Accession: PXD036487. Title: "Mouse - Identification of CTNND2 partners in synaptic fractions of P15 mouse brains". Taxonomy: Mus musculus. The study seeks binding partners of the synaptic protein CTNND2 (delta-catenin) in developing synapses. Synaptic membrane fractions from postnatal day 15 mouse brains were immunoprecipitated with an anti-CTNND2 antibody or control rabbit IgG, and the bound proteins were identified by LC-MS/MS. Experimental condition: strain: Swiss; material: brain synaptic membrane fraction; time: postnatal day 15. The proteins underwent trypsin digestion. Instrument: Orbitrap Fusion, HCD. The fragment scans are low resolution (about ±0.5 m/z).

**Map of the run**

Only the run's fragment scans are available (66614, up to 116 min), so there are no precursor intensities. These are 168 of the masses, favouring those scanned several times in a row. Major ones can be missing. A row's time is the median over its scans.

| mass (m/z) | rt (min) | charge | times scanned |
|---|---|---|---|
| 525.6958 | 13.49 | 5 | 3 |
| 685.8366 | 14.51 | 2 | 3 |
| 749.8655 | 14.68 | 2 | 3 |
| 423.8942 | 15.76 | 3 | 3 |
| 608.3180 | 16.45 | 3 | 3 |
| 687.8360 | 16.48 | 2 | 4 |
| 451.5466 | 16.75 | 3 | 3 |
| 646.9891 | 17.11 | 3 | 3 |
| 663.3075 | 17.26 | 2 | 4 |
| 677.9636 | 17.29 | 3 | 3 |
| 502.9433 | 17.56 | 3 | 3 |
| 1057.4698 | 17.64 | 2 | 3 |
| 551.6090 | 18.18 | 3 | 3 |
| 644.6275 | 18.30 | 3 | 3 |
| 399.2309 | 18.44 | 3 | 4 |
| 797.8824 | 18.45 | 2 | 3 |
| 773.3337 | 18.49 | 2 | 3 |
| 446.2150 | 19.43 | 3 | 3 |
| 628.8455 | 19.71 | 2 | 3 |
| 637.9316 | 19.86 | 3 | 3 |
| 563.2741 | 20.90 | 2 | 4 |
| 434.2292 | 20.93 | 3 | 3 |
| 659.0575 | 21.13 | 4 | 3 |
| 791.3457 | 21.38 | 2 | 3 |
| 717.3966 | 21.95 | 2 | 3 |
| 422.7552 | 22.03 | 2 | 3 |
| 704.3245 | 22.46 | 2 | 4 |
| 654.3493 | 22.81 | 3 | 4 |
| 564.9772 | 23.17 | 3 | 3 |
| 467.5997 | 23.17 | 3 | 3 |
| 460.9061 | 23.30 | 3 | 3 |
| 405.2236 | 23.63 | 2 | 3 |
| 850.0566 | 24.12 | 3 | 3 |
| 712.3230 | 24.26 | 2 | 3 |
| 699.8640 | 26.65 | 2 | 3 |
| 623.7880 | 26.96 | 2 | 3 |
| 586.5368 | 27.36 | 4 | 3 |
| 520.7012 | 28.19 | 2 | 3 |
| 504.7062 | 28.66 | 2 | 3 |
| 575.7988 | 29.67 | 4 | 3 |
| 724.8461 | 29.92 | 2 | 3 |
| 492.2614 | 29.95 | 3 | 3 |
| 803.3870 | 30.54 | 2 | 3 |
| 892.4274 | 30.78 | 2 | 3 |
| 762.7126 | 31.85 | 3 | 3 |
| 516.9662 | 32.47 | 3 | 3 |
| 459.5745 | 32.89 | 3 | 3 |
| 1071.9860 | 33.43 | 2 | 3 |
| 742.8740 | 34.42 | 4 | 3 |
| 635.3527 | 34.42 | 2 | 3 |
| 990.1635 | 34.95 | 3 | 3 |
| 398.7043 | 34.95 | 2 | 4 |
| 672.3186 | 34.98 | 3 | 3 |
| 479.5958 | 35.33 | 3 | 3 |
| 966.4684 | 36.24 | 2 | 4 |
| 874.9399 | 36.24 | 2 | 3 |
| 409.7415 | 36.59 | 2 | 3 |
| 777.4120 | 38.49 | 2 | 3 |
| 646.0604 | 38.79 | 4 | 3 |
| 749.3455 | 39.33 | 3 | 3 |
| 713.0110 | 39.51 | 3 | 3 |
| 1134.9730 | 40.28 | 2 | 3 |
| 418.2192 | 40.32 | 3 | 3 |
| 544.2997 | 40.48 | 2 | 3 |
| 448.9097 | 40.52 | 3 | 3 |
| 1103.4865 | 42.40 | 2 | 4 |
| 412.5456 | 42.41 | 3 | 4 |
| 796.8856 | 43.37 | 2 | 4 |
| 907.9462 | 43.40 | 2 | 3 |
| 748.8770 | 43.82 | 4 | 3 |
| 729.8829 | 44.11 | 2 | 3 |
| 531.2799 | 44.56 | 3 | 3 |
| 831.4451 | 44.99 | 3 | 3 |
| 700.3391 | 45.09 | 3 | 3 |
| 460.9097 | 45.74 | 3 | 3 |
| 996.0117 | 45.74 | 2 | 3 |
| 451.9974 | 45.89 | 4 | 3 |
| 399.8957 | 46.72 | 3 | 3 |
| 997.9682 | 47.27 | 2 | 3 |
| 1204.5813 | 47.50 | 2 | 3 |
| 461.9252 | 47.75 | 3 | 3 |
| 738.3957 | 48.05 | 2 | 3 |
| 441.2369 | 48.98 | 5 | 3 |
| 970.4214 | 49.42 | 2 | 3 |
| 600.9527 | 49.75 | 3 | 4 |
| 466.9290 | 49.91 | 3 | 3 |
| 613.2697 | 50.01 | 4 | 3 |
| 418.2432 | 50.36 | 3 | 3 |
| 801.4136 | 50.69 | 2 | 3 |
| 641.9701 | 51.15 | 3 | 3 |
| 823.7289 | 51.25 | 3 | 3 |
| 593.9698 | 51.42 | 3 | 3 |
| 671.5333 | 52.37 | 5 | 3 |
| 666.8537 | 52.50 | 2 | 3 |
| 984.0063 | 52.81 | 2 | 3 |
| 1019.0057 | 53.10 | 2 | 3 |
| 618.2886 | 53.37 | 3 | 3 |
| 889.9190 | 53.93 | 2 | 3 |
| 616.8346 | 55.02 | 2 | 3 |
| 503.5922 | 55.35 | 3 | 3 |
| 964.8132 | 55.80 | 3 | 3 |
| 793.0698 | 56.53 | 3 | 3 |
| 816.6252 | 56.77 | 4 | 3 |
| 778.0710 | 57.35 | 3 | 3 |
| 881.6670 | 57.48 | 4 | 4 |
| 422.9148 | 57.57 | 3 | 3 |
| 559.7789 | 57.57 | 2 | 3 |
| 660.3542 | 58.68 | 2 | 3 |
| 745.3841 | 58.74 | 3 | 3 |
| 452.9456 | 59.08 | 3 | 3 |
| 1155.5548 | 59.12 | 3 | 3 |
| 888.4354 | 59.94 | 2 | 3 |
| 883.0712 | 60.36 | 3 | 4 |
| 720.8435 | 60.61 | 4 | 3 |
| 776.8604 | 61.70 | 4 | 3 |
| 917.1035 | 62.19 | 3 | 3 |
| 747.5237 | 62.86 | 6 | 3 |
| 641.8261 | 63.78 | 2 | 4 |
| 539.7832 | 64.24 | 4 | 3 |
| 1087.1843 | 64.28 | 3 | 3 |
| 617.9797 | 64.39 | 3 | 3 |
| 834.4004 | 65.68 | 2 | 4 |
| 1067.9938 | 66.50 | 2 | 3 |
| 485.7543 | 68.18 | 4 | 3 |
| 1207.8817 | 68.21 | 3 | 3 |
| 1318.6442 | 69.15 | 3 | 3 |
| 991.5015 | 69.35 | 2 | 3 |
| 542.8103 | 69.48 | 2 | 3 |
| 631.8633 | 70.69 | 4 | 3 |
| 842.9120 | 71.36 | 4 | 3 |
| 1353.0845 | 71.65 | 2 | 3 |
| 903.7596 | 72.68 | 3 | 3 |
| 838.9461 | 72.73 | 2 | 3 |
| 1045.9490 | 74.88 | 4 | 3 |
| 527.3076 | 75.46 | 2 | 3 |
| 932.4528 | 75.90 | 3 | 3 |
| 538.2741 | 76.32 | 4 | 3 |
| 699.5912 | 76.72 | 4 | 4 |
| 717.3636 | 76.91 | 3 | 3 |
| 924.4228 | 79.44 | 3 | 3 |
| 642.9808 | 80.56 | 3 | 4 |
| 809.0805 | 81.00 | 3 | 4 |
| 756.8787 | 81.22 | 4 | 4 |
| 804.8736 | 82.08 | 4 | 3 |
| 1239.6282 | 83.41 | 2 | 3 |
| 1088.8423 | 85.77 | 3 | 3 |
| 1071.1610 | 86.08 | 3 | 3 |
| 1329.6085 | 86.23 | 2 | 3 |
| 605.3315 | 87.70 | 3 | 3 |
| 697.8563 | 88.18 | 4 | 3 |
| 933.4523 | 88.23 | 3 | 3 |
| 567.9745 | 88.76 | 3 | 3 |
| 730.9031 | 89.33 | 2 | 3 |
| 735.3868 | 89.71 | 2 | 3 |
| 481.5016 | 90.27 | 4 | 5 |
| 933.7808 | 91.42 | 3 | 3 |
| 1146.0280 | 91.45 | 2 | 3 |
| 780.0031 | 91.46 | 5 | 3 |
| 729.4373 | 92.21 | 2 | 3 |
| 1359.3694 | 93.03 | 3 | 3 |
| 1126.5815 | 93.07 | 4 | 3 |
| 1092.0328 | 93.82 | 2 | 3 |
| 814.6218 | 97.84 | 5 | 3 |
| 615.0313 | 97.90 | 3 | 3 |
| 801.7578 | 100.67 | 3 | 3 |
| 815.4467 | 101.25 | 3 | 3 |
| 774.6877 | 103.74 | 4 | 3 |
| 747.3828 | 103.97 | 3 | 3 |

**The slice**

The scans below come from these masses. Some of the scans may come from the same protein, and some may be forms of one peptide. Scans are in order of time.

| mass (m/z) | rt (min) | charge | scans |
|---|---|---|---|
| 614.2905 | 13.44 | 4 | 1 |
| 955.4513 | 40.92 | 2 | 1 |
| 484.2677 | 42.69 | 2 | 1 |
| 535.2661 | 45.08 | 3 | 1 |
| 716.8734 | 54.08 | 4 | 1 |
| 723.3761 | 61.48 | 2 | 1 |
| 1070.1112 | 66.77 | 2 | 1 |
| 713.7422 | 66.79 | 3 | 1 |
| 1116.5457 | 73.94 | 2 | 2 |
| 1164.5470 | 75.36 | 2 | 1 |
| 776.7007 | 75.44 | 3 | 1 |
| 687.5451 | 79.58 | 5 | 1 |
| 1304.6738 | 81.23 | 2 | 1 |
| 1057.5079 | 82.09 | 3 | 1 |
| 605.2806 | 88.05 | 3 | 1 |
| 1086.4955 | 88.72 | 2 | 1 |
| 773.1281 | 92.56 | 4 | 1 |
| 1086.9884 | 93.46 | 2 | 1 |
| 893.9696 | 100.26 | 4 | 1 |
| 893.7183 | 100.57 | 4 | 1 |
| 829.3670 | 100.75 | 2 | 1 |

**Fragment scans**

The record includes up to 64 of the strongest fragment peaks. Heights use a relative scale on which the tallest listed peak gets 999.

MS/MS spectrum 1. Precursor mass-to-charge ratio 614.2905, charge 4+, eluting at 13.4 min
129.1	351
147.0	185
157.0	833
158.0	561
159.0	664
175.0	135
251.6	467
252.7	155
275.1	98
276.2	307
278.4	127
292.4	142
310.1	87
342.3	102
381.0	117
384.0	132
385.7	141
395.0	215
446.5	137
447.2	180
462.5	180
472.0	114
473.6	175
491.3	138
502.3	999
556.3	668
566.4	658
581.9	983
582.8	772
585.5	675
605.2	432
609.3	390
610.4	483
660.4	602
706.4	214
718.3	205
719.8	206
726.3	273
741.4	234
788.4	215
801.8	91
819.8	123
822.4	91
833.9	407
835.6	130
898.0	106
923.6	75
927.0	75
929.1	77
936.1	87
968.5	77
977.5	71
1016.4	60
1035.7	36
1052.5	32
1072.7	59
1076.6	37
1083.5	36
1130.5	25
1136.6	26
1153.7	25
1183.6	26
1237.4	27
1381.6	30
Best hit: GHDHHPLGTKEGVDGEQSAPETR, probable, 90%
From: SAM and SH3 domain-containing protein 1 (Sash1, P59808)
Assignments:
502.3: y(4)+
157.0: y(1)-H2O+
660.4: y(6)+
251.6: y(4)++
605.2: b(11)++
833.9: b(16)++
276.2: y(2)+
395.0: y(7)++
788.4: y(7)+
447.2: b(4)+
175.0: y(1)+
898.0: b(17)++
310.1: b(3)+
936.1: y(18)++
927.0: y(18)-H2O++
1016.4: b(20)-H2O++
1052.5: a(10)+
1130.5: y(21)++

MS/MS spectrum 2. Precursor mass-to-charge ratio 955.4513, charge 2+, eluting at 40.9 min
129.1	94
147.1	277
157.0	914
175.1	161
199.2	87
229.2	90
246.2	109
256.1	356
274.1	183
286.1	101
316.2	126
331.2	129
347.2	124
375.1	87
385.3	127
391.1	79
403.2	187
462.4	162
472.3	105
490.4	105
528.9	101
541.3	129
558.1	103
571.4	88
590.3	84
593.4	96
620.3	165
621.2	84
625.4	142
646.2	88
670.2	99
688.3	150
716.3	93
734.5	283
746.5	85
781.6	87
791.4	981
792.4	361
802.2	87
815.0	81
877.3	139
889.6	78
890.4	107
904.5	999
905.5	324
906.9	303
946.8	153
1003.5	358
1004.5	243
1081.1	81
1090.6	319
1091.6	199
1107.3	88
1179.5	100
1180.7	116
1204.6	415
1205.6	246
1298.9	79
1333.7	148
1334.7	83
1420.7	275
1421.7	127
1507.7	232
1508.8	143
Best hit: SSVESSENSVLGNSADTVK, confident, 99%
From: Centrosomal protein of 97 kDa (Cep97, Q9CZ62)
Assignments:
904.5: y(9)+
791.4: y(8)+
157.0: b(2)-H2O+
1204.6: y(12)+
792.4: y(8)+ M+1
1003.5: y(10)+
256.1: b(3)-H2O+
905.5: y(9)+ M+1
1090.6: y(11)+
734.5: y(7)+
147.1: y(1)+ or a(2)+
1420.7: y(14)+
1205.6: y(12)+ M+1
1004.5: y(10)+ M+1
1507.7: y(15)+
1091.6: y(11)+ M+1
403.2: b(4)+
274.1: b(3)+
620.3: y(6)+
462.4: y(4)+ or a(5)+
175.1: b(2)+
688.3: b(7)-H2O+
1333.7: y(13)+
1508.8: y(15)+ M+1
385.3: b(4)-H2O+
1421.7: y(14)+ M+1
347.2: y(3)+
246.2: y(2)+ or a(3)+
890.4: b(9)-NH3+
472.3: b(5)-H2O+
490.4: b(5)+
129.1: y(1)-H2O+
229.2: y(2)-NH3+
375.1: a(4)+
802.2: b(8)-H2O+
621.2: y(6)+ M+1
1334.7: y(13)+ M+1

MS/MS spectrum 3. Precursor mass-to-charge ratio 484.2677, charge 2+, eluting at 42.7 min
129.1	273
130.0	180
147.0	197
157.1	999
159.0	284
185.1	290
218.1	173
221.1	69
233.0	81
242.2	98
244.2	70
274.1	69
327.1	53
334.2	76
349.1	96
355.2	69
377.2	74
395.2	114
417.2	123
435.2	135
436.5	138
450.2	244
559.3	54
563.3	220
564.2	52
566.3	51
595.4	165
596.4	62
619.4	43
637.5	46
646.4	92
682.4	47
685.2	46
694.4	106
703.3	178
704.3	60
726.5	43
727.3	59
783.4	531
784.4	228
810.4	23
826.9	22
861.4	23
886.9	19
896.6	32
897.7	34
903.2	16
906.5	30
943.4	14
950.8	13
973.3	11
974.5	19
Best hit: ALGYITMAK, confident, 99%
From: NACHT and WD repeat domain-containing protein 2 (Nwd2, Q6P5U7)
Assignments:
157.1: a(2)+
783.4: y(7)+
185.1: b(2)+
129.1: y(1)-H2O+
450.2: y(4)+
784.4: y(7)+ M+1
563.3: y(5)+
147.0: y(1)+
218.1: y(2)+
242.2: b(3)+
349.1: y(3)+
377.2: a(4)+
564.2: y(5)+ M+1
619.4: b(6)+
896.6: y(8)+

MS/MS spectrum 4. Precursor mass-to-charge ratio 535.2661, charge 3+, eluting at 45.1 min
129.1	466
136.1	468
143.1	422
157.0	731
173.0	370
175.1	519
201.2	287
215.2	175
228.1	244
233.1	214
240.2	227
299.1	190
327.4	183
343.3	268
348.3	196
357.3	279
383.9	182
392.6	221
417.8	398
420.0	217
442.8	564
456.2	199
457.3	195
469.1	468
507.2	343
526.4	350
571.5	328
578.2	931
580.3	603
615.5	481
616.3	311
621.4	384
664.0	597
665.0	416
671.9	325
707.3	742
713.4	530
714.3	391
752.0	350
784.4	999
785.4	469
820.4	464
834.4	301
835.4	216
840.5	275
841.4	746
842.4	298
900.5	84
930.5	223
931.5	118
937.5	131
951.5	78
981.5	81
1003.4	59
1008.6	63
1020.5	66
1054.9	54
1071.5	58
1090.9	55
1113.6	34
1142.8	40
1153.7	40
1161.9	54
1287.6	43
Best hit: ARDIQEALEACQTR, confident, 99%
From: Transmembrane and coiled-coil domains protein 1 (Tmcc1, Q69ZZ6)
Assignments:
784.4: b(7)+
578.2: y(5)+
707.3: y(6)+
713.4: b(6)+
175.1: y(1)+
785.4: b(7)+ M+1
820.4: y(7)+
507.2: y(4)+
357.3: b(6)++
343.3: b(3)+
228.1: b(2)+
392.6: b(7)++
456.2: b(4)+
348.3: b(6)-H2O++
383.9: b(7)-H2O++
1020.5: y(9)+
1008.6: b(9)-H2O+
1003.4: y(9)-NH3+

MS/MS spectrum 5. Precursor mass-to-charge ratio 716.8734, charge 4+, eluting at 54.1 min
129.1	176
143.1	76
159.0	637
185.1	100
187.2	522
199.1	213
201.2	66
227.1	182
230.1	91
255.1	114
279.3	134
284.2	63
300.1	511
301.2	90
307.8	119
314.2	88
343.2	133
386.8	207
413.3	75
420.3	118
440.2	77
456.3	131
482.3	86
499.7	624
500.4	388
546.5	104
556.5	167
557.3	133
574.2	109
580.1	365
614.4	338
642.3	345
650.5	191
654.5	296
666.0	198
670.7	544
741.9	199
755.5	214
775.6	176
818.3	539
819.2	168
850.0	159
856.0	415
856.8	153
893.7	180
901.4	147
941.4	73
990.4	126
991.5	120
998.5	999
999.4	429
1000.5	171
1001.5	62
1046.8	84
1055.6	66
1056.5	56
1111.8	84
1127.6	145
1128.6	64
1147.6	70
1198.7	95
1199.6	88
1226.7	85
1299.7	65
Best hit: SVIISAALKEDTHSLTSLPESAGHSASR, confident, 99%
From: Centrosomal protein of 97 kDa (Cep97, Q9CZ62)
Assignments:
998.5: y(10)+
159.0: a(2)+
499.7: y(10)++
818.3: y(24)+++
187.2: b(2)+
300.1: b(3)+
999.4: y(10)+ M+1
856.0: y(25)+++
500.4: b(5)+
580.1: y(17)+++
642.3: b(7)+
614.4: y(6)+
755.5: b(8)+
386.8: y(8)++
650.5: y(13)++
893.7: y(26)+++
556.5: y(11)++ or b(16)+++
901.4: y(9)+
1127.6: b(11)+
279.3: y(5)++
343.2: y(7)++
307.8: y(6)++
420.3: y(4)+
546.5: y(16)+++
1198.7: y(12)+
1199.6: y(12)+ M+1
482.3: b(5)-H2O+
1226.7: y(24)++
1111.8: y(11)+ or y(21)++
413.3: b(4)+
1147.6: y(22)++
1055.6: y(20)++
1299.7: y(13)+
1128.6: b(11)+ M+1

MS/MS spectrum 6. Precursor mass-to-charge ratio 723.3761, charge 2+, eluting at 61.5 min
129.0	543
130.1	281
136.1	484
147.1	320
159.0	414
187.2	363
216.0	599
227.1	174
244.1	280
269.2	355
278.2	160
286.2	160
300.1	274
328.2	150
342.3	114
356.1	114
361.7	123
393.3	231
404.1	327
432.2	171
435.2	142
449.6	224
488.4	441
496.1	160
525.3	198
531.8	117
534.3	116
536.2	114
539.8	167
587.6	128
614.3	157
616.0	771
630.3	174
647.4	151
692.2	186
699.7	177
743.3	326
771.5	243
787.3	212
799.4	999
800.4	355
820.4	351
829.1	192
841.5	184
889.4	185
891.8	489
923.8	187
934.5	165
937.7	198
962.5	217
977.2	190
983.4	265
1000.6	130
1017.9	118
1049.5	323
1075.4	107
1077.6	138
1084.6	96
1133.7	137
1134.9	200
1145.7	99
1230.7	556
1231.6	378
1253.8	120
Best hit: SQPGNYPTLPLMK, confident, 99%
From: SAM and SH3 domain-containing protein 1 (Sash1, P59808)
Assignments:
799.4: y(7)+
616.0: y(11)++
216.0: b(2)+
1230.7: y(11)+
129.0: y(1)-H2O+
136.1: imm(Y)
488.4: y(4)+
1231.6: y(11)+ M+1
800.4: y(7)+ M+1
147.1: y(1)+
962.5: y(8)+
630.3: b(6)-NH3+
278.2: y(2)+
1133.7: y(10)+

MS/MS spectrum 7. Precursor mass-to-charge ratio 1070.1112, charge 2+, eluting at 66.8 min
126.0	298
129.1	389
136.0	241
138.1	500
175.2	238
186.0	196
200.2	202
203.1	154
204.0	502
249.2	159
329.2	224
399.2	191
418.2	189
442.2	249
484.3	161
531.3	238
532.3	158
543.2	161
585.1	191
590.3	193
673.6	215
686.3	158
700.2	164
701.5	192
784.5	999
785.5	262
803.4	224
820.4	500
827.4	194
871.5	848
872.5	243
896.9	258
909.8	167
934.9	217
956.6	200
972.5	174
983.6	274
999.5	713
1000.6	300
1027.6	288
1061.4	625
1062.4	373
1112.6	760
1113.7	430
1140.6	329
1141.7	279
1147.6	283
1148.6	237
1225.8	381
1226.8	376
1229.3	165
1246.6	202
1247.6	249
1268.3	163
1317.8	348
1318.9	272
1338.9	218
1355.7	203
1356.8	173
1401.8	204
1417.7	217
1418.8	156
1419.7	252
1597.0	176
Best hit: AKELTGSNLLLQSPGVLTAAR, confident, 99%
From: Protein EVI2A (Evi2a, P20934)
Assignments:
784.5: y(8)+
871.5: y(9)+
1112.6: y(11)+
999.5: y(10)+
1061.4: parent-H2O++
1113.7: y(11)+ M+1
1225.8: y(12)+
1140.6: b(11)+
1000.6: y(10)+ M+1
1027.6: b(10)+
1141.7: b(11)+ M+1
785.5: y(8)+ M+1
442.2: b(4)+
872.5: y(9)+ M+1
531.3: y(5)+
175.2: y(1)+
329.2: b(3)+
1338.9: y(13)+
1355.7: b(13)+
200.2: b(2)+
418.2: y(4)+
1597.0: y(16)+
1356.8: b(13)+ M+1
543.2: b(5)+

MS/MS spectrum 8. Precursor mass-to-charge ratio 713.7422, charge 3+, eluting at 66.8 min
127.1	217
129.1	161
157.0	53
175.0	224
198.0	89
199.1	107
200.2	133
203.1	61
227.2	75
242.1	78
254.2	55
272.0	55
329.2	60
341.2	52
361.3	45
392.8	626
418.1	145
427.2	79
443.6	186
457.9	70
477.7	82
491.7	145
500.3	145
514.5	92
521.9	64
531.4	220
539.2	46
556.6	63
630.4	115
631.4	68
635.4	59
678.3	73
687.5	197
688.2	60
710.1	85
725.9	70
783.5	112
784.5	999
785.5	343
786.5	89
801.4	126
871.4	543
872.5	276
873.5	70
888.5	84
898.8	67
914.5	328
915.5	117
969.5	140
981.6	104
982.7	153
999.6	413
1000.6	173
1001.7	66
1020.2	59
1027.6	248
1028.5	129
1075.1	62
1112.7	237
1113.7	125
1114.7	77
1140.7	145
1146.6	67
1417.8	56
The same neutral mass as scan 7, at another charge and at about the same time. Recurring here: scan 7's b(10)+, b(11)+, y(1)+, y(5)+, y(8)+, y(9)+, y(10)+ and y(11)+.
Best hit: AKELTGSNLLLQSPGVLTAAR, confident, 99%
From: Protein EVI2A (Evi2a, P20934)
Assignments:
784.5: y(8)+
392.8: y(8)++
871.4: y(9)+
999.6: y(10)+
785.5: y(8)+ M+1
914.5: b(9)+
872.5: y(9)+ M+1
1027.6: b(10)+
1112.7: y(11)+
175.0: y(1)+
531.4: y(5)+
687.5: y(7)+
1000.6: y(10)+ M+1
1140.7: b(11)+
500.3: y(10)++
200.2: b(2)+
1028.5: b(10)+ M+1
801.4: b(8)+
1113.7: y(11)+ M+1
915.5: b(9)+ M+1
630.4: y(6)+
981.6: y(10)-H2O+
514.5: b(10)++
678.3: b(13)++
457.9: b(9)++
329.2: b(3)+
157.0: y(1)-H2O+

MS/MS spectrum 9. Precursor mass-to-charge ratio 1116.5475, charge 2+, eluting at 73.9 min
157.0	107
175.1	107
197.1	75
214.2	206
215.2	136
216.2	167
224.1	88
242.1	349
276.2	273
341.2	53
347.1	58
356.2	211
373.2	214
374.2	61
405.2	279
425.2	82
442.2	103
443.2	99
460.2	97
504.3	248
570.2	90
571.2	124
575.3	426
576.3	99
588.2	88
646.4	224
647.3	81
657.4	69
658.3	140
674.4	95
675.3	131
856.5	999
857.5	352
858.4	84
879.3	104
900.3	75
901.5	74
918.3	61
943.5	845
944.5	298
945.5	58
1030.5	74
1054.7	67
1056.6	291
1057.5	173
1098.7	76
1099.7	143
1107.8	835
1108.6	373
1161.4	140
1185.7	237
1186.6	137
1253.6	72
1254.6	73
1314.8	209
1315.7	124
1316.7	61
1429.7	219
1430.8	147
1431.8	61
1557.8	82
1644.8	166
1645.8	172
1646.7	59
Best hit: QLMSQSQDEELSPLAAVETR, confident, 99%
From: Centrosomal protein of 97 kDa (Cep97, Q9CZ62)
Assignments:
856.5: y(8)+
943.5: y(9)+
1107.8: parent-H2O++
575.3: y(5)+
857.5: y(8)+ M+1
242.1: b(2)+
944.5: y(9)+ M+1
1056.6: y(10)+
405.2: y(3)+
276.2: y(2)+
504.3: y(4)+
1185.7: y(11)+
646.4: y(6)+
1429.7: y(13)+
373.2: b(3)+
356.2: b(3)-NH3+
1314.8: y(12)+
214.2: a(2)+
1057.5: y(10)+ M+1
1645.8: y(15)+ M+1
1644.8: y(15)+
1430.8: y(13)+ M+1
658.3: b(6)-NH3+
1186.6: y(11)+ M+1
675.3: b(6)+
1315.7: y(12)+ M+1
571.2: b(5)-NH3+
175.1: y(1)+
442.2: b(4)-H2O+
576.3: y(5)+ M+1
460.2: b(4)+
570.2: b(5)-H2O+
588.2: b(5)+
224.1: b(2)-H2O+
1557.8: y(14)+
900.3: b(8)-H2O+
1030.5: b(9)-NH3+
657.4: b(6)-H2O+
918.3: b(8)+
374.2: b(3)+ M+1

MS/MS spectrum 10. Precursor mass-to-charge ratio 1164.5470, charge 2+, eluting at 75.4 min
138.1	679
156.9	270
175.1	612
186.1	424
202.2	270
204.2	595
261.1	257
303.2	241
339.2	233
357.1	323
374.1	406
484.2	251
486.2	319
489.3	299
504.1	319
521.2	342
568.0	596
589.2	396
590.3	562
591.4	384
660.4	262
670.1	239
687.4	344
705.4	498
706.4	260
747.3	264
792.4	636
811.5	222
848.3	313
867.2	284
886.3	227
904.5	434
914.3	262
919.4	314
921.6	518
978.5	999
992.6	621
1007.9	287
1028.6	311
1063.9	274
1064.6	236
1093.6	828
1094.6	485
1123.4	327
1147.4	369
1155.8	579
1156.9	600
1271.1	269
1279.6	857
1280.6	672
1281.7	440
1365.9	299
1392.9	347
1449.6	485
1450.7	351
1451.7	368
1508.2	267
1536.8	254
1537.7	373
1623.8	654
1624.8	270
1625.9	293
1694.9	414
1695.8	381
Best hit: SNGDFLASSGLWTAESDTWKR, confident, 99%
From: Protein EVI2A (Evi2a, P20934)
Assignments:
978.5: y(17)++
1279.6: y(10)+
1093.6: y(9)+
1280.6: y(10)+ M+1
1623.8: y(14)+
792.4: y(6)+ or b(8)+
992.6: y(8)+
175.1: y(1)+
1155.8: parent-H2O++
590.3: y(4)+
921.6: y(7)+
705.4: y(5)+ or b(7)+
1094.6: y(9)+ M+1
1449.6: y(12)+
904.5: y(16)++
1694.9: y(15)+
374.1: b(4)+
1695.8: y(15)+ M+1
1450.7: y(12)+ M+1
1392.9: y(11)+
687.4: b(7)-H2O+ or y(5)-H2O+
521.2: b(5)+
357.1: b(4)-NH3+
919.4: b(10)-NH3+
848.3: y(15)++
489.3: y(3)+
1063.9: y(19)++
202.2: b(2)+
1624.8: y(14)+ M+1
1536.8: y(13)+
303.2: y(2)+

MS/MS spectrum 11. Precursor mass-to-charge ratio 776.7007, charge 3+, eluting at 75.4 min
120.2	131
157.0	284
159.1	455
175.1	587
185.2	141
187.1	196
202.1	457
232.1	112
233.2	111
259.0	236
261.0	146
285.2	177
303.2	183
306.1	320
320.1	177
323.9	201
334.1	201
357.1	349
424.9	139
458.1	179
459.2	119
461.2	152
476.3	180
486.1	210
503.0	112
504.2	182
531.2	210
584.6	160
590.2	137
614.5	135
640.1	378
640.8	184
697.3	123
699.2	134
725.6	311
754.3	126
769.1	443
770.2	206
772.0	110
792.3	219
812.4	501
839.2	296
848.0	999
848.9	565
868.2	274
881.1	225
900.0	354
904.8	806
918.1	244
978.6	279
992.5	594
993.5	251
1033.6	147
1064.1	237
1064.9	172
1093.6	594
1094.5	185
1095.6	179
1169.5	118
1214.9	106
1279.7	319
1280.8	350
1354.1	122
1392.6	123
The same neutral mass as scan 10, in a different charge state and at about the same time. Recurring here: that scan's y(2)+, y(8)+, y(9)+, y(10)+, y(11)+, y(15)++, y(16)++ and y(19)++.
Best hit: SNGDFLASSGLWTAESDTWKR, confident, 99%
From: Protein EVI2A (Evi2a, P20934)
Assignments:
848.0: y(15)++
904.8: y(16)++
992.5: y(8)+
1093.6: y(9)+
175.1: y(1)+
812.4: y(14)++ or b(16)++
202.1: b(2)+
159.1: imm(W)
769.1: y(13)++ or b(15)++
640.1: y(10)++
1279.7: y(10)+
725.6: y(12)++
839.2: y(15)-H2O++
157.0: y(1)-H2O+
993.5: y(8)+ M+1
1064.1: y(19)++
259.0: b(3)+
792.3: b(8)+ or y(6)+
1094.5: y(9)+ M+1
303.2: y(2)+
504.2: b(5)-NH3+
285.2: y(2)-H2O+
185.2: b(2)-NH3+
120.2: imm(F)
1392.6: y(11)+
697.3: y(11)++

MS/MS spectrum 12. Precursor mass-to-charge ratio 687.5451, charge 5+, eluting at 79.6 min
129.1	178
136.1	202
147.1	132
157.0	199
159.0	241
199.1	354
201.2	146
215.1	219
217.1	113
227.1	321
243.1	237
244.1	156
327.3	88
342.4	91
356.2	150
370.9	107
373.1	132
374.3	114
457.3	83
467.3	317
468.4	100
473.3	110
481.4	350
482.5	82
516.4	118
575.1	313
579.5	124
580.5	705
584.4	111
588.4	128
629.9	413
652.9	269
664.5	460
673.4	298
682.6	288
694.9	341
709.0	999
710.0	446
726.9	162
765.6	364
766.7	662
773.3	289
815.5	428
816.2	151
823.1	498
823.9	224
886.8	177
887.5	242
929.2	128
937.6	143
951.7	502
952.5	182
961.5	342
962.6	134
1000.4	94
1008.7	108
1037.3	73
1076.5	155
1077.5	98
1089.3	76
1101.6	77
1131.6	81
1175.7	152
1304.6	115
Best hit: LEEQLND(-18.01)LTELHQNEILNLKQELASMEEK, possible, 40% or LEE(-18.01)QLNDLTELHQNEILNLKQELASMEEK, unlikely, 35% or LEEQLNDLTE(-18.01)LHQNEILNLKQELASMEEK, unlikely, 5%
From: Transmembrane and coiled-coil domains protein 1 (Tmcc1, Q69ZZ6), if the peptide is right
Assignments (top candidate):
951.7: b(16)++
673.4: y(17)+++
773.3: b(13)++
243.1: b(2)+
215.1: a(2)+
129.1: y(1)-H2O+
937.6: b(8)+
147.1: y(1)+
1101.6: y(28)-H2O+++

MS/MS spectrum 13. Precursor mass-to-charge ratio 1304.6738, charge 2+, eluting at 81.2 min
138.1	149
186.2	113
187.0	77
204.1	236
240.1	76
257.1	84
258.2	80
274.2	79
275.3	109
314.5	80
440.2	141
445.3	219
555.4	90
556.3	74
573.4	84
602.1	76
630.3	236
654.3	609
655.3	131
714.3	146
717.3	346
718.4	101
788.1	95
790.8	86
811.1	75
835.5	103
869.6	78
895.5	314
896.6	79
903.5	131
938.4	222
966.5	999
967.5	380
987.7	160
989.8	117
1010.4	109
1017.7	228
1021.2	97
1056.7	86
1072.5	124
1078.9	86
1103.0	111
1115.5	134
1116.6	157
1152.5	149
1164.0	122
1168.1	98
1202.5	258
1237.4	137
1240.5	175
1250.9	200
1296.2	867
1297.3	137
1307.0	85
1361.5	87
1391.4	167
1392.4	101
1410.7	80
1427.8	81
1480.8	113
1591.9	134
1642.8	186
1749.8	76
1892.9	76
Best hit: (+42.01)-AVARVDGALAPGEGSVVNWSGQGLQK, confident, 99%
From: Centrosomal protein of 97 kDa (Cep97, Q9CZ62)
Assignments:
966.5: b(10)+
654.3: b(6)+
967.5: b(10)+ M+1
717.3: y(7)+
895.5: b(9)+
630.3: y(6)+
938.4: a(10)+
445.3: y(4)+
1642.8: y(16)+
1116.6: y(10)+
440.2: b(4)+
1591.9: b(17)+
903.5: y(8)+
655.3: b(6)+ M+1
275.3: y(2)+
718.4: y(7)+ M+1
555.4: y(5)-H2O+
257.1: y(2)-H2O+
573.4: y(5)+
896.6: b(9)+ M+1

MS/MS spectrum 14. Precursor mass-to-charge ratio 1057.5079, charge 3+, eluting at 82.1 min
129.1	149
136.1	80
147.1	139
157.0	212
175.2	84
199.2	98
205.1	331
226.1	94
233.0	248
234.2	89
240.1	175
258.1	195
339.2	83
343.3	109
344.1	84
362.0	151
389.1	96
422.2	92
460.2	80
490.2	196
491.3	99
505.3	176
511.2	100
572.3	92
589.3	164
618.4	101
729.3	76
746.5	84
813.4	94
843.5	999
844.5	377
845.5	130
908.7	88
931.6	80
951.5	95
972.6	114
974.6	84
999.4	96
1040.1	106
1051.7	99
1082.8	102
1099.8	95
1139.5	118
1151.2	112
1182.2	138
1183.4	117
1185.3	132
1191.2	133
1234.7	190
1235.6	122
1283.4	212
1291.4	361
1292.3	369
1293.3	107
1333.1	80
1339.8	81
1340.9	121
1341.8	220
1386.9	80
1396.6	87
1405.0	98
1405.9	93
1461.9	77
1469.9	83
Best hit: TMEQVNSCTALQHLDLSDNNIPQIGDVSK, confident, 99%
From: Centrosomal protein of 97 kDa (Cep97, Q9CZ62)
Assignments:
843.5: y(8)+
844.5: y(8)+ M+1
1291.4: y(24)++
205.1: a(2)+
233.0: b(2)+
490.2: b(4)+
1234.7: y(23)++
505.3: y(5)+
589.3: b(5)+
362.0: b(3)+
129.1: y(1)-H2O+
147.1: y(1)+
1182.2: y(22)-H2O++
1191.2: y(22)++
1139.5: y(21)++
618.4: y(6)+
1051.7: parent-H2O+++
422.2: y(8)++
572.3: b(5)-NH3+
234.2: y(2)+
746.5: y(7)+
1469.9: y(27)++
729.3: y(7)-NH3+

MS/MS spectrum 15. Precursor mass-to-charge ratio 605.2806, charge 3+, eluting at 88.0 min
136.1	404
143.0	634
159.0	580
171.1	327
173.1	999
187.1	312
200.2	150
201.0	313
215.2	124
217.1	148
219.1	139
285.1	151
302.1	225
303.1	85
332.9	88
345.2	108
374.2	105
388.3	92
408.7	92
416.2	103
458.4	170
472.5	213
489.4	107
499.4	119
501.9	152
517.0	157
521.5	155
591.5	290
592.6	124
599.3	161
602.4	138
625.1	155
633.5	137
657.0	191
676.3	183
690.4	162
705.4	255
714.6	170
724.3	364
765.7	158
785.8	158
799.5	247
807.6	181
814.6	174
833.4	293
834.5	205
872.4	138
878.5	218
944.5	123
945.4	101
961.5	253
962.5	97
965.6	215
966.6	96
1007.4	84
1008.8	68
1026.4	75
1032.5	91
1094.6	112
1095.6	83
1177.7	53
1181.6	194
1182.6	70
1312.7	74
Best hit: SLWDMSESCVEMLKR, confident, 99%
From: Centrosomal protein of 97 kDa (Cep97, Q9CZ62)
Assignments:
173.1: a(2)+
159.0: imm(W)
201.0: b(2)+
591.5: y(10)++
878.5: y(7)+
965.6: y(8)+
1181.6: y(10)+
657.0: y(11)++
676.3: y(5)+
807.6: y(13)++
714.6: y(12)++
285.1: y(2)-H2O+
633.5: b(5)+
1094.6: y(9)+
416.2: y(3)+
966.6: y(8)+ M+1
388.3: y(6)++
1095.6: y(9)+ M+1
1312.7: y(11)+
1182.6: y(10)+ M+1

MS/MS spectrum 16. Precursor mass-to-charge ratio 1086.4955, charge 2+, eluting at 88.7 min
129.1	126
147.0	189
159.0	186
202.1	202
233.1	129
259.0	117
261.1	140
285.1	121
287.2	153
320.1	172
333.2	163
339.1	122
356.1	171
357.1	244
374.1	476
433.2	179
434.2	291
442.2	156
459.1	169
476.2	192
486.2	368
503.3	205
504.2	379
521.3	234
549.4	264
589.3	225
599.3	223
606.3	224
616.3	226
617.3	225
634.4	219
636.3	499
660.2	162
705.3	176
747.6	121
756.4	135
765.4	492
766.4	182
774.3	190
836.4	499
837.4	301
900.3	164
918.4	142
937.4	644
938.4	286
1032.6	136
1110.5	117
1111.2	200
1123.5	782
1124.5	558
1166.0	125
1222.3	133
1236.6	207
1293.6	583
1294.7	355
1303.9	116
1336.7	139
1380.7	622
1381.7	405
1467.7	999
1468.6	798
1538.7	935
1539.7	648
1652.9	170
Relative to scan 10, the neutral mass is about 156.10 Da lighter. Recurring here: that scan's b(2)+, b(4)+ and b(5)+. Moved by the same mass: scan 10's y(2)+ to 147.0 (y(1)+ here), y(3)+ to 333.2 (y(2)+ here), y(4)+ to 434.2 (y(3)+ here), y(7)+ to 765.4 (y(6)+ here), y(8)+ to 836.4 (y(7)+ here).
Best hit: SNGDFLASSGLWTAESDTWK, confident, 99%
From: Protein EVI2A (Evi2a, P20934)
Assignments:
1467.7: y(13)+
1538.7: y(14)+
1468.6: y(13)+ M+1
1123.5: y(9)+
1539.7: y(14)+ M+1
937.4: y(8)+
1380.7: y(12)+
1293.6: y(11)+
1124.5: y(9)+ M+1
636.3: y(5)+
836.4: y(7)+
765.4: y(6)+
374.1: b(4)+
1381.7: y(12)+ M+1
504.2: b(5)-NH3+
1294.7: y(11)+ M+1
837.4: y(7)+ M+1
434.2: y(3)+
938.4: y(8)+ M+1
549.4: y(4)+
357.1: b(4)-NH3+
521.3: b(5)+
616.3: b(6)-H2O+
606.3: a(6)+
634.4: b(6)+
1236.6: y(10)+
503.3: b(5)-H2O+
202.1: b(2)+
774.3: b(8)-H2O+
147.0: y(1)+
159.0: imm(W)
766.4: y(6)+ M+1
705.3: b(7)+
356.1: b(4)-H2O+
900.3: y(16)++
333.2: y(2)+
918.4: b(10)-H2O+
1336.7: b(13)+
1032.6: b(11)-NH3+
129.1: y(1)-H2O+
259.0: b(3)+

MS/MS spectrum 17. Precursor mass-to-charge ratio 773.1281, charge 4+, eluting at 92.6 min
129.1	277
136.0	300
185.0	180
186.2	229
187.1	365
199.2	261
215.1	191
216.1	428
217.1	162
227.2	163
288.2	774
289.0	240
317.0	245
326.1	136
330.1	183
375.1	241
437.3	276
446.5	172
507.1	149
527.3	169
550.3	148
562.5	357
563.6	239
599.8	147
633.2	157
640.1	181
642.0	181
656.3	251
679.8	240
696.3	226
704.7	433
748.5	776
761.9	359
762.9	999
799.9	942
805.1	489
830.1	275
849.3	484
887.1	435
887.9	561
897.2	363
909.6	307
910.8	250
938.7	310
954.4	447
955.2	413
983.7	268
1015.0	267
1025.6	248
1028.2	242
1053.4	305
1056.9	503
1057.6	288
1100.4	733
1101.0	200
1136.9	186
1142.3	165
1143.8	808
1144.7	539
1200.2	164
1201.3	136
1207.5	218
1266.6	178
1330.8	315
Best hit: TNTLDMQSSGFDALLHEVQEIRETQAR, confident, 99%
From: Transmembrane and coiled-coil domains protein 1 (Tmcc1, Q69ZZ6)
Assignments:
762.9: y(20)+++
1143.8: y(20)++
748.5: y(12)++
1100.4: y(19)++
1056.9: y(18)++
805.1: y(13)++
849.3: y(22)+++
954.4: y(16)++
704.7: y(18)+++
216.1: b(2)+
897.2: y(15)++
1330.8: y(23)++
199.2: b(2)-NH3+
317.0: b(3)+
1028.2: y(17)++
679.8: y(11)++ or y(17)-H2O+++
1207.5: y(21)++
527.3: b(5)-H2O+

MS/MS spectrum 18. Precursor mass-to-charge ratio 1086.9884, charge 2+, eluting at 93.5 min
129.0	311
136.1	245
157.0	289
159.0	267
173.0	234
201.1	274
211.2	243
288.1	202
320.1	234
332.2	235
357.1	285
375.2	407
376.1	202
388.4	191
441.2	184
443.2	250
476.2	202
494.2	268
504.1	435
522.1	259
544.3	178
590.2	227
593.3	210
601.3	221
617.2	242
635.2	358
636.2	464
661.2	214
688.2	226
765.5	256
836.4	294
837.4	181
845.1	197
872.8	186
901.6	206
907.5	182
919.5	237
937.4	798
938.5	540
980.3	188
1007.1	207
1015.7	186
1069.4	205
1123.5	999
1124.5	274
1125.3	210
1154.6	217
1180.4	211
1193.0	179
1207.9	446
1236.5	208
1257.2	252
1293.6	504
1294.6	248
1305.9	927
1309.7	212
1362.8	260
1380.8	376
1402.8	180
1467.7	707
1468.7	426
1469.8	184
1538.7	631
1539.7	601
Against scan 16, the neutral mass is about 0.99 Da heavier. Shared peaks include scan 16's y(5)+, y(7)+, y(9)+, y(11)+, y(12)+, y(13)+ and y(14)+.
Best hit: SN(+0.98)GDFLASSGLWTAESDTWK, probable, 95%
From: Protein EVI2A (Evi2a, P20934)
Assignments:
1123.5: y(9)+
937.4: y(8)+ or b(10)+
1467.7: y(13)+
1538.7: y(14)+
1539.7: y(14)+ M+1
1293.6: y(11)+
636.2: y(5)+
504.1: b(5)-H2O+
1468.7: y(13)+ M+1
375.2: b(4)+
1380.8: y(12)+
635.2: b(6)+
129.0: y(1)-H2O+
836.4: y(7)+
357.1: b(4)-H2O+
1124.5: y(9)+ M+1
494.2: a(5)+
159.0: imm(W)
522.1: b(5)+
1294.6: y(11)+ M+1
617.2: b(6)-H2O+
919.5: y(8)-H2O+ or b(10)-H2O+
688.2: b(7)-H2O+
1236.5: b(12)+ or y(10)+
837.4: y(7)+ M+1

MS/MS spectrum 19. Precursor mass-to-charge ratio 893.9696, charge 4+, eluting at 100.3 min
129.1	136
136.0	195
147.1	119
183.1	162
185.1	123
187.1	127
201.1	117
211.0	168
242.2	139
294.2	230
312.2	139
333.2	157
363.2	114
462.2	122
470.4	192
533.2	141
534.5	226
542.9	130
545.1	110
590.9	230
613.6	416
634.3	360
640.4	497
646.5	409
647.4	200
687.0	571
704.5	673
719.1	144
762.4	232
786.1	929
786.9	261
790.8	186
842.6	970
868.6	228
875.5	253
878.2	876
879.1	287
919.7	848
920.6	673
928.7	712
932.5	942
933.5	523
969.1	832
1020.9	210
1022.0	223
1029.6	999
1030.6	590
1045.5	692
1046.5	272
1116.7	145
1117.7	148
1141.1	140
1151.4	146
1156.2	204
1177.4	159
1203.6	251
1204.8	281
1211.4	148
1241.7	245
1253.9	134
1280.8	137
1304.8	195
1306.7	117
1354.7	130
Best hit: SYRPGQHIQLVQYLATVCPLTSALGLQTAEDAK selected as M+1, confident, 99%
From: Centrosomal protein of 97 kDa (Cep97, Q9CZ62)
Assignments:
1029.6: b(18)++
842.6: b(14)++
932.5: y(9)+
786.1: b(13)++
878.2: b(15)++
919.7: b(16)-H2O++
969.1: b(17)-H2O++
928.7: b(16)++
1045.5: y(10)+
704.5: b(12)++
687.0: b(18)+++
933.5: y(9)+ M+1
640.4: b(11)++
634.3: y(6)+
1046.5: y(10)+ M+1
875.5: y(8)+
1203.6: y(12)+
762.4: y(7)+
590.9: b(10)++
534.5: b(9)++
136.0: imm(Y)
1304.8: y(13)+
470.4: b(8)++
333.2: y(3)+
1116.7: y(11)+
719.1: b(19)+++
533.2: y(5)+
129.1: y(1)-H2O+
462.2: y(4)+
147.1: y(1)+
201.1: y(2)-NH3+

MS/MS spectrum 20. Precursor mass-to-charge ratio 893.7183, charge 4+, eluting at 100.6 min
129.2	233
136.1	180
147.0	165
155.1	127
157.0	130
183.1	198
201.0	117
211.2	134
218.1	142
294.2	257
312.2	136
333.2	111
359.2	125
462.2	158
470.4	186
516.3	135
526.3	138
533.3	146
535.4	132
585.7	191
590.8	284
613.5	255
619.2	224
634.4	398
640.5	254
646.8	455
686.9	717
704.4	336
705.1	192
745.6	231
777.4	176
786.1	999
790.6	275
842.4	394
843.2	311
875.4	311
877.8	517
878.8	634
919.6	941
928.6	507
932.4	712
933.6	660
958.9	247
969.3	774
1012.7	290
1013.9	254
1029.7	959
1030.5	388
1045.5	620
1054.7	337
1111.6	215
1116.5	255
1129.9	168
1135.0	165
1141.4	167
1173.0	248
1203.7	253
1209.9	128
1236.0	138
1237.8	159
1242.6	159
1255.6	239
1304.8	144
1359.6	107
Best hit: SYRPGQHIQLVQYLATVCPLTSALGLQTAEDAK, confident, 99%
From: Centrosomal protein of 97 kDa (Cep97, Q9CZ62)
Assignments:
786.1: b(13)++
1029.7: b(18)++
919.6: b(16)-H2O++
969.3: b(17)-H2O++
686.9: b(18)+++
932.4: y(9)+
1045.5: y(10)+
877.8: b(15)++
928.6: b(16)++
634.4: y(6)+
842.4: b(14)++
704.4: b(12)++
875.4: y(8)+
590.8: b(10)++
790.6: b(21)+++
1116.5: y(11)+
640.5: b(11)++
1203.7: y(12)+
129.2: y(1)-H2O+
470.4: b(8)++
136.1: imm(Y)
147.0: y(1)+
1135.0: b(20)++
462.2: y(4)+
533.3: y(5)+
1304.8: y(13)+
218.1: y(2)+
516.3: y(5)-NH3+
333.2: y(3)+

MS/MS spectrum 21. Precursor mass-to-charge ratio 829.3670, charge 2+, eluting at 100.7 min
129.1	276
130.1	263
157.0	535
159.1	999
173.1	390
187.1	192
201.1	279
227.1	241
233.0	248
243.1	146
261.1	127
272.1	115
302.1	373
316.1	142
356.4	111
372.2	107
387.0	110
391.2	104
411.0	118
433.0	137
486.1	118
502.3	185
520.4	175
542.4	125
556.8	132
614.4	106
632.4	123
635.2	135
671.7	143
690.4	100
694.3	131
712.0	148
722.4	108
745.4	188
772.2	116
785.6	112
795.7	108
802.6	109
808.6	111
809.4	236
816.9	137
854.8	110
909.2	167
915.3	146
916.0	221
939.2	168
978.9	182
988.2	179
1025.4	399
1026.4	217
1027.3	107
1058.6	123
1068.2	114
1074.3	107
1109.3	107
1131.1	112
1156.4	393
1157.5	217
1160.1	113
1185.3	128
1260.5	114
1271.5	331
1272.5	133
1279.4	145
Relative to scan 15, the neutral mass is about 156.10 Da lighter. Shared peaks include that scan's b(2)+. Shifted by that mass: scan 15's y(5)+ to 520.4 (y(4)+ here), y(7)+ to 722.4 (y(6)+ here), y(8)+ to 809.4 (y(7)+ here), y(10)+ to 1025.4 (y(9)+ here), y(11)+ to 1156.4 (y(10)+ here).
Best hit: SLWDMSESCVEMLK, confident, 99%
From: Centrosomal protein of 97 kDa (Cep97, Q9CZ62)
Assignments:
159.1: imm(W)
1025.4: y(9)+
1156.4: y(10)+
173.1: a(2)+
1271.5: y(11)+
201.1: b(2)+
129.1: y(1)-H2O+
809.4: y(7)+
1157.5: y(10)+ M+1
1026.4: y(9)+ M+1
502.3: b(4)+
520.4: y(4)+
243.1: y(2)-NH3+
1272.5: y(11)+ M+1
387.0: b(3)+
722.4: y(6)+
391.2: y(3)+

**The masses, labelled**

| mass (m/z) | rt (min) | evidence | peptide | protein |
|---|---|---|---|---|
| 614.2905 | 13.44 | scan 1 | GHDHHPLGTKEGVDGEQSAPETR | Sash1 |
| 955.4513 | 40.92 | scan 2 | SSVESSENSVLGNSADTVK | Cep97 |
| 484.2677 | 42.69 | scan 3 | ALGYITMAK | Nwd2 |
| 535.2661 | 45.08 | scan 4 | ARDIQEALEACQTR | Tmcc1 |
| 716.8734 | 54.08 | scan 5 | SVIISAALKEDTHSLTSLPESAGHSASR | Cep97 |
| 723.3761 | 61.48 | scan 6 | SQPGNYPTLPLMK | Sash1 |
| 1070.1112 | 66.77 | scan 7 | AKELTGSNLLLQSPGVLTAAR | Evi2a |
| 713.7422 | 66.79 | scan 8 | AKELTGSNLLLQSPGVLTAAR | Evi2a |
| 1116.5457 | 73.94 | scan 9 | QLMSQSQDEELSPLAAVETR | Cep97 |
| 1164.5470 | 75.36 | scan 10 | SNGDFLASSGLWTAESDTWKR | Evi2a |
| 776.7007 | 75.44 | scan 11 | SNGDFLASSGLWTAESDTWKR | Evi2a |
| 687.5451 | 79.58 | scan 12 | LEEQLND(-18.01)LTELHQNEILNLKQELASMEEK (only a guess) | Tmcc1, if the peptide is right |
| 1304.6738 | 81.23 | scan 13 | (+42.01)-AVARVDGALAPGEGSVVNWSGQGLQK | Cep97 |
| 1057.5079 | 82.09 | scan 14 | TMEQVNSCTALQHLDLSDNNIPQIGDVSK | Cep97 |
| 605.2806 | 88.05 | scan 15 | SLWDMSESCVEMLKR | Cep97 |
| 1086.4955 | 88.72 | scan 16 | SNGDFLASSGLWTAESDTWK | Evi2a |
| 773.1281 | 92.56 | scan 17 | TNTLDMQSSGFDALLHEVQEIRETQAR | Tmcc1 |
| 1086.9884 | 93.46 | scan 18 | SN(+0.98)GDFLASSGLWTAESDTWK | Evi2a |
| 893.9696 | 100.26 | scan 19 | SYRPGQHIQLVQYLATVCPLTSALGLQTAEDAK selected as M+1 | Cep97 |
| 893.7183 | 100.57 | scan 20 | SYRPGQHIQLVQYLATVCPLTSALGLQTAEDAK | Cep97 |
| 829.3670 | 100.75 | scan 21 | SLWDMSESCVEMLK | Cep97 |

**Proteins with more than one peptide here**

- Scans 1 and 6: 2 peptides of SAM and SH3 domain-containing protein 1 (Sash1, P59808). These scans cover residues 754-766 and 944-966 of its 1230 residues.
- Scans 2, 5, 9, 13, 14, 15, 19, 20 and 21: 8 peptides of Centrosomal protein of 97 kDa (Cep97, Q9CZ62). These scans cover residues 2-27, 116-144, 257-289, 303-322, 452-466, 484-511 and 715-733 of its 856 residues.
- Scans 4 and 17: 2 peptides of Transmembrane and coiled-coil domains protein 1 (Tmcc1, Q69ZZ6). These scans cover residues 445-471 and 541-554 of its 649 residues. Scan 12 may belong here too.
- Scans 7, 8, 10, 11, 16 and 18: 3 peptides of Protein EVI2A (Evi2a, P20934). These scans cover residues 170-211 of its 223 residues.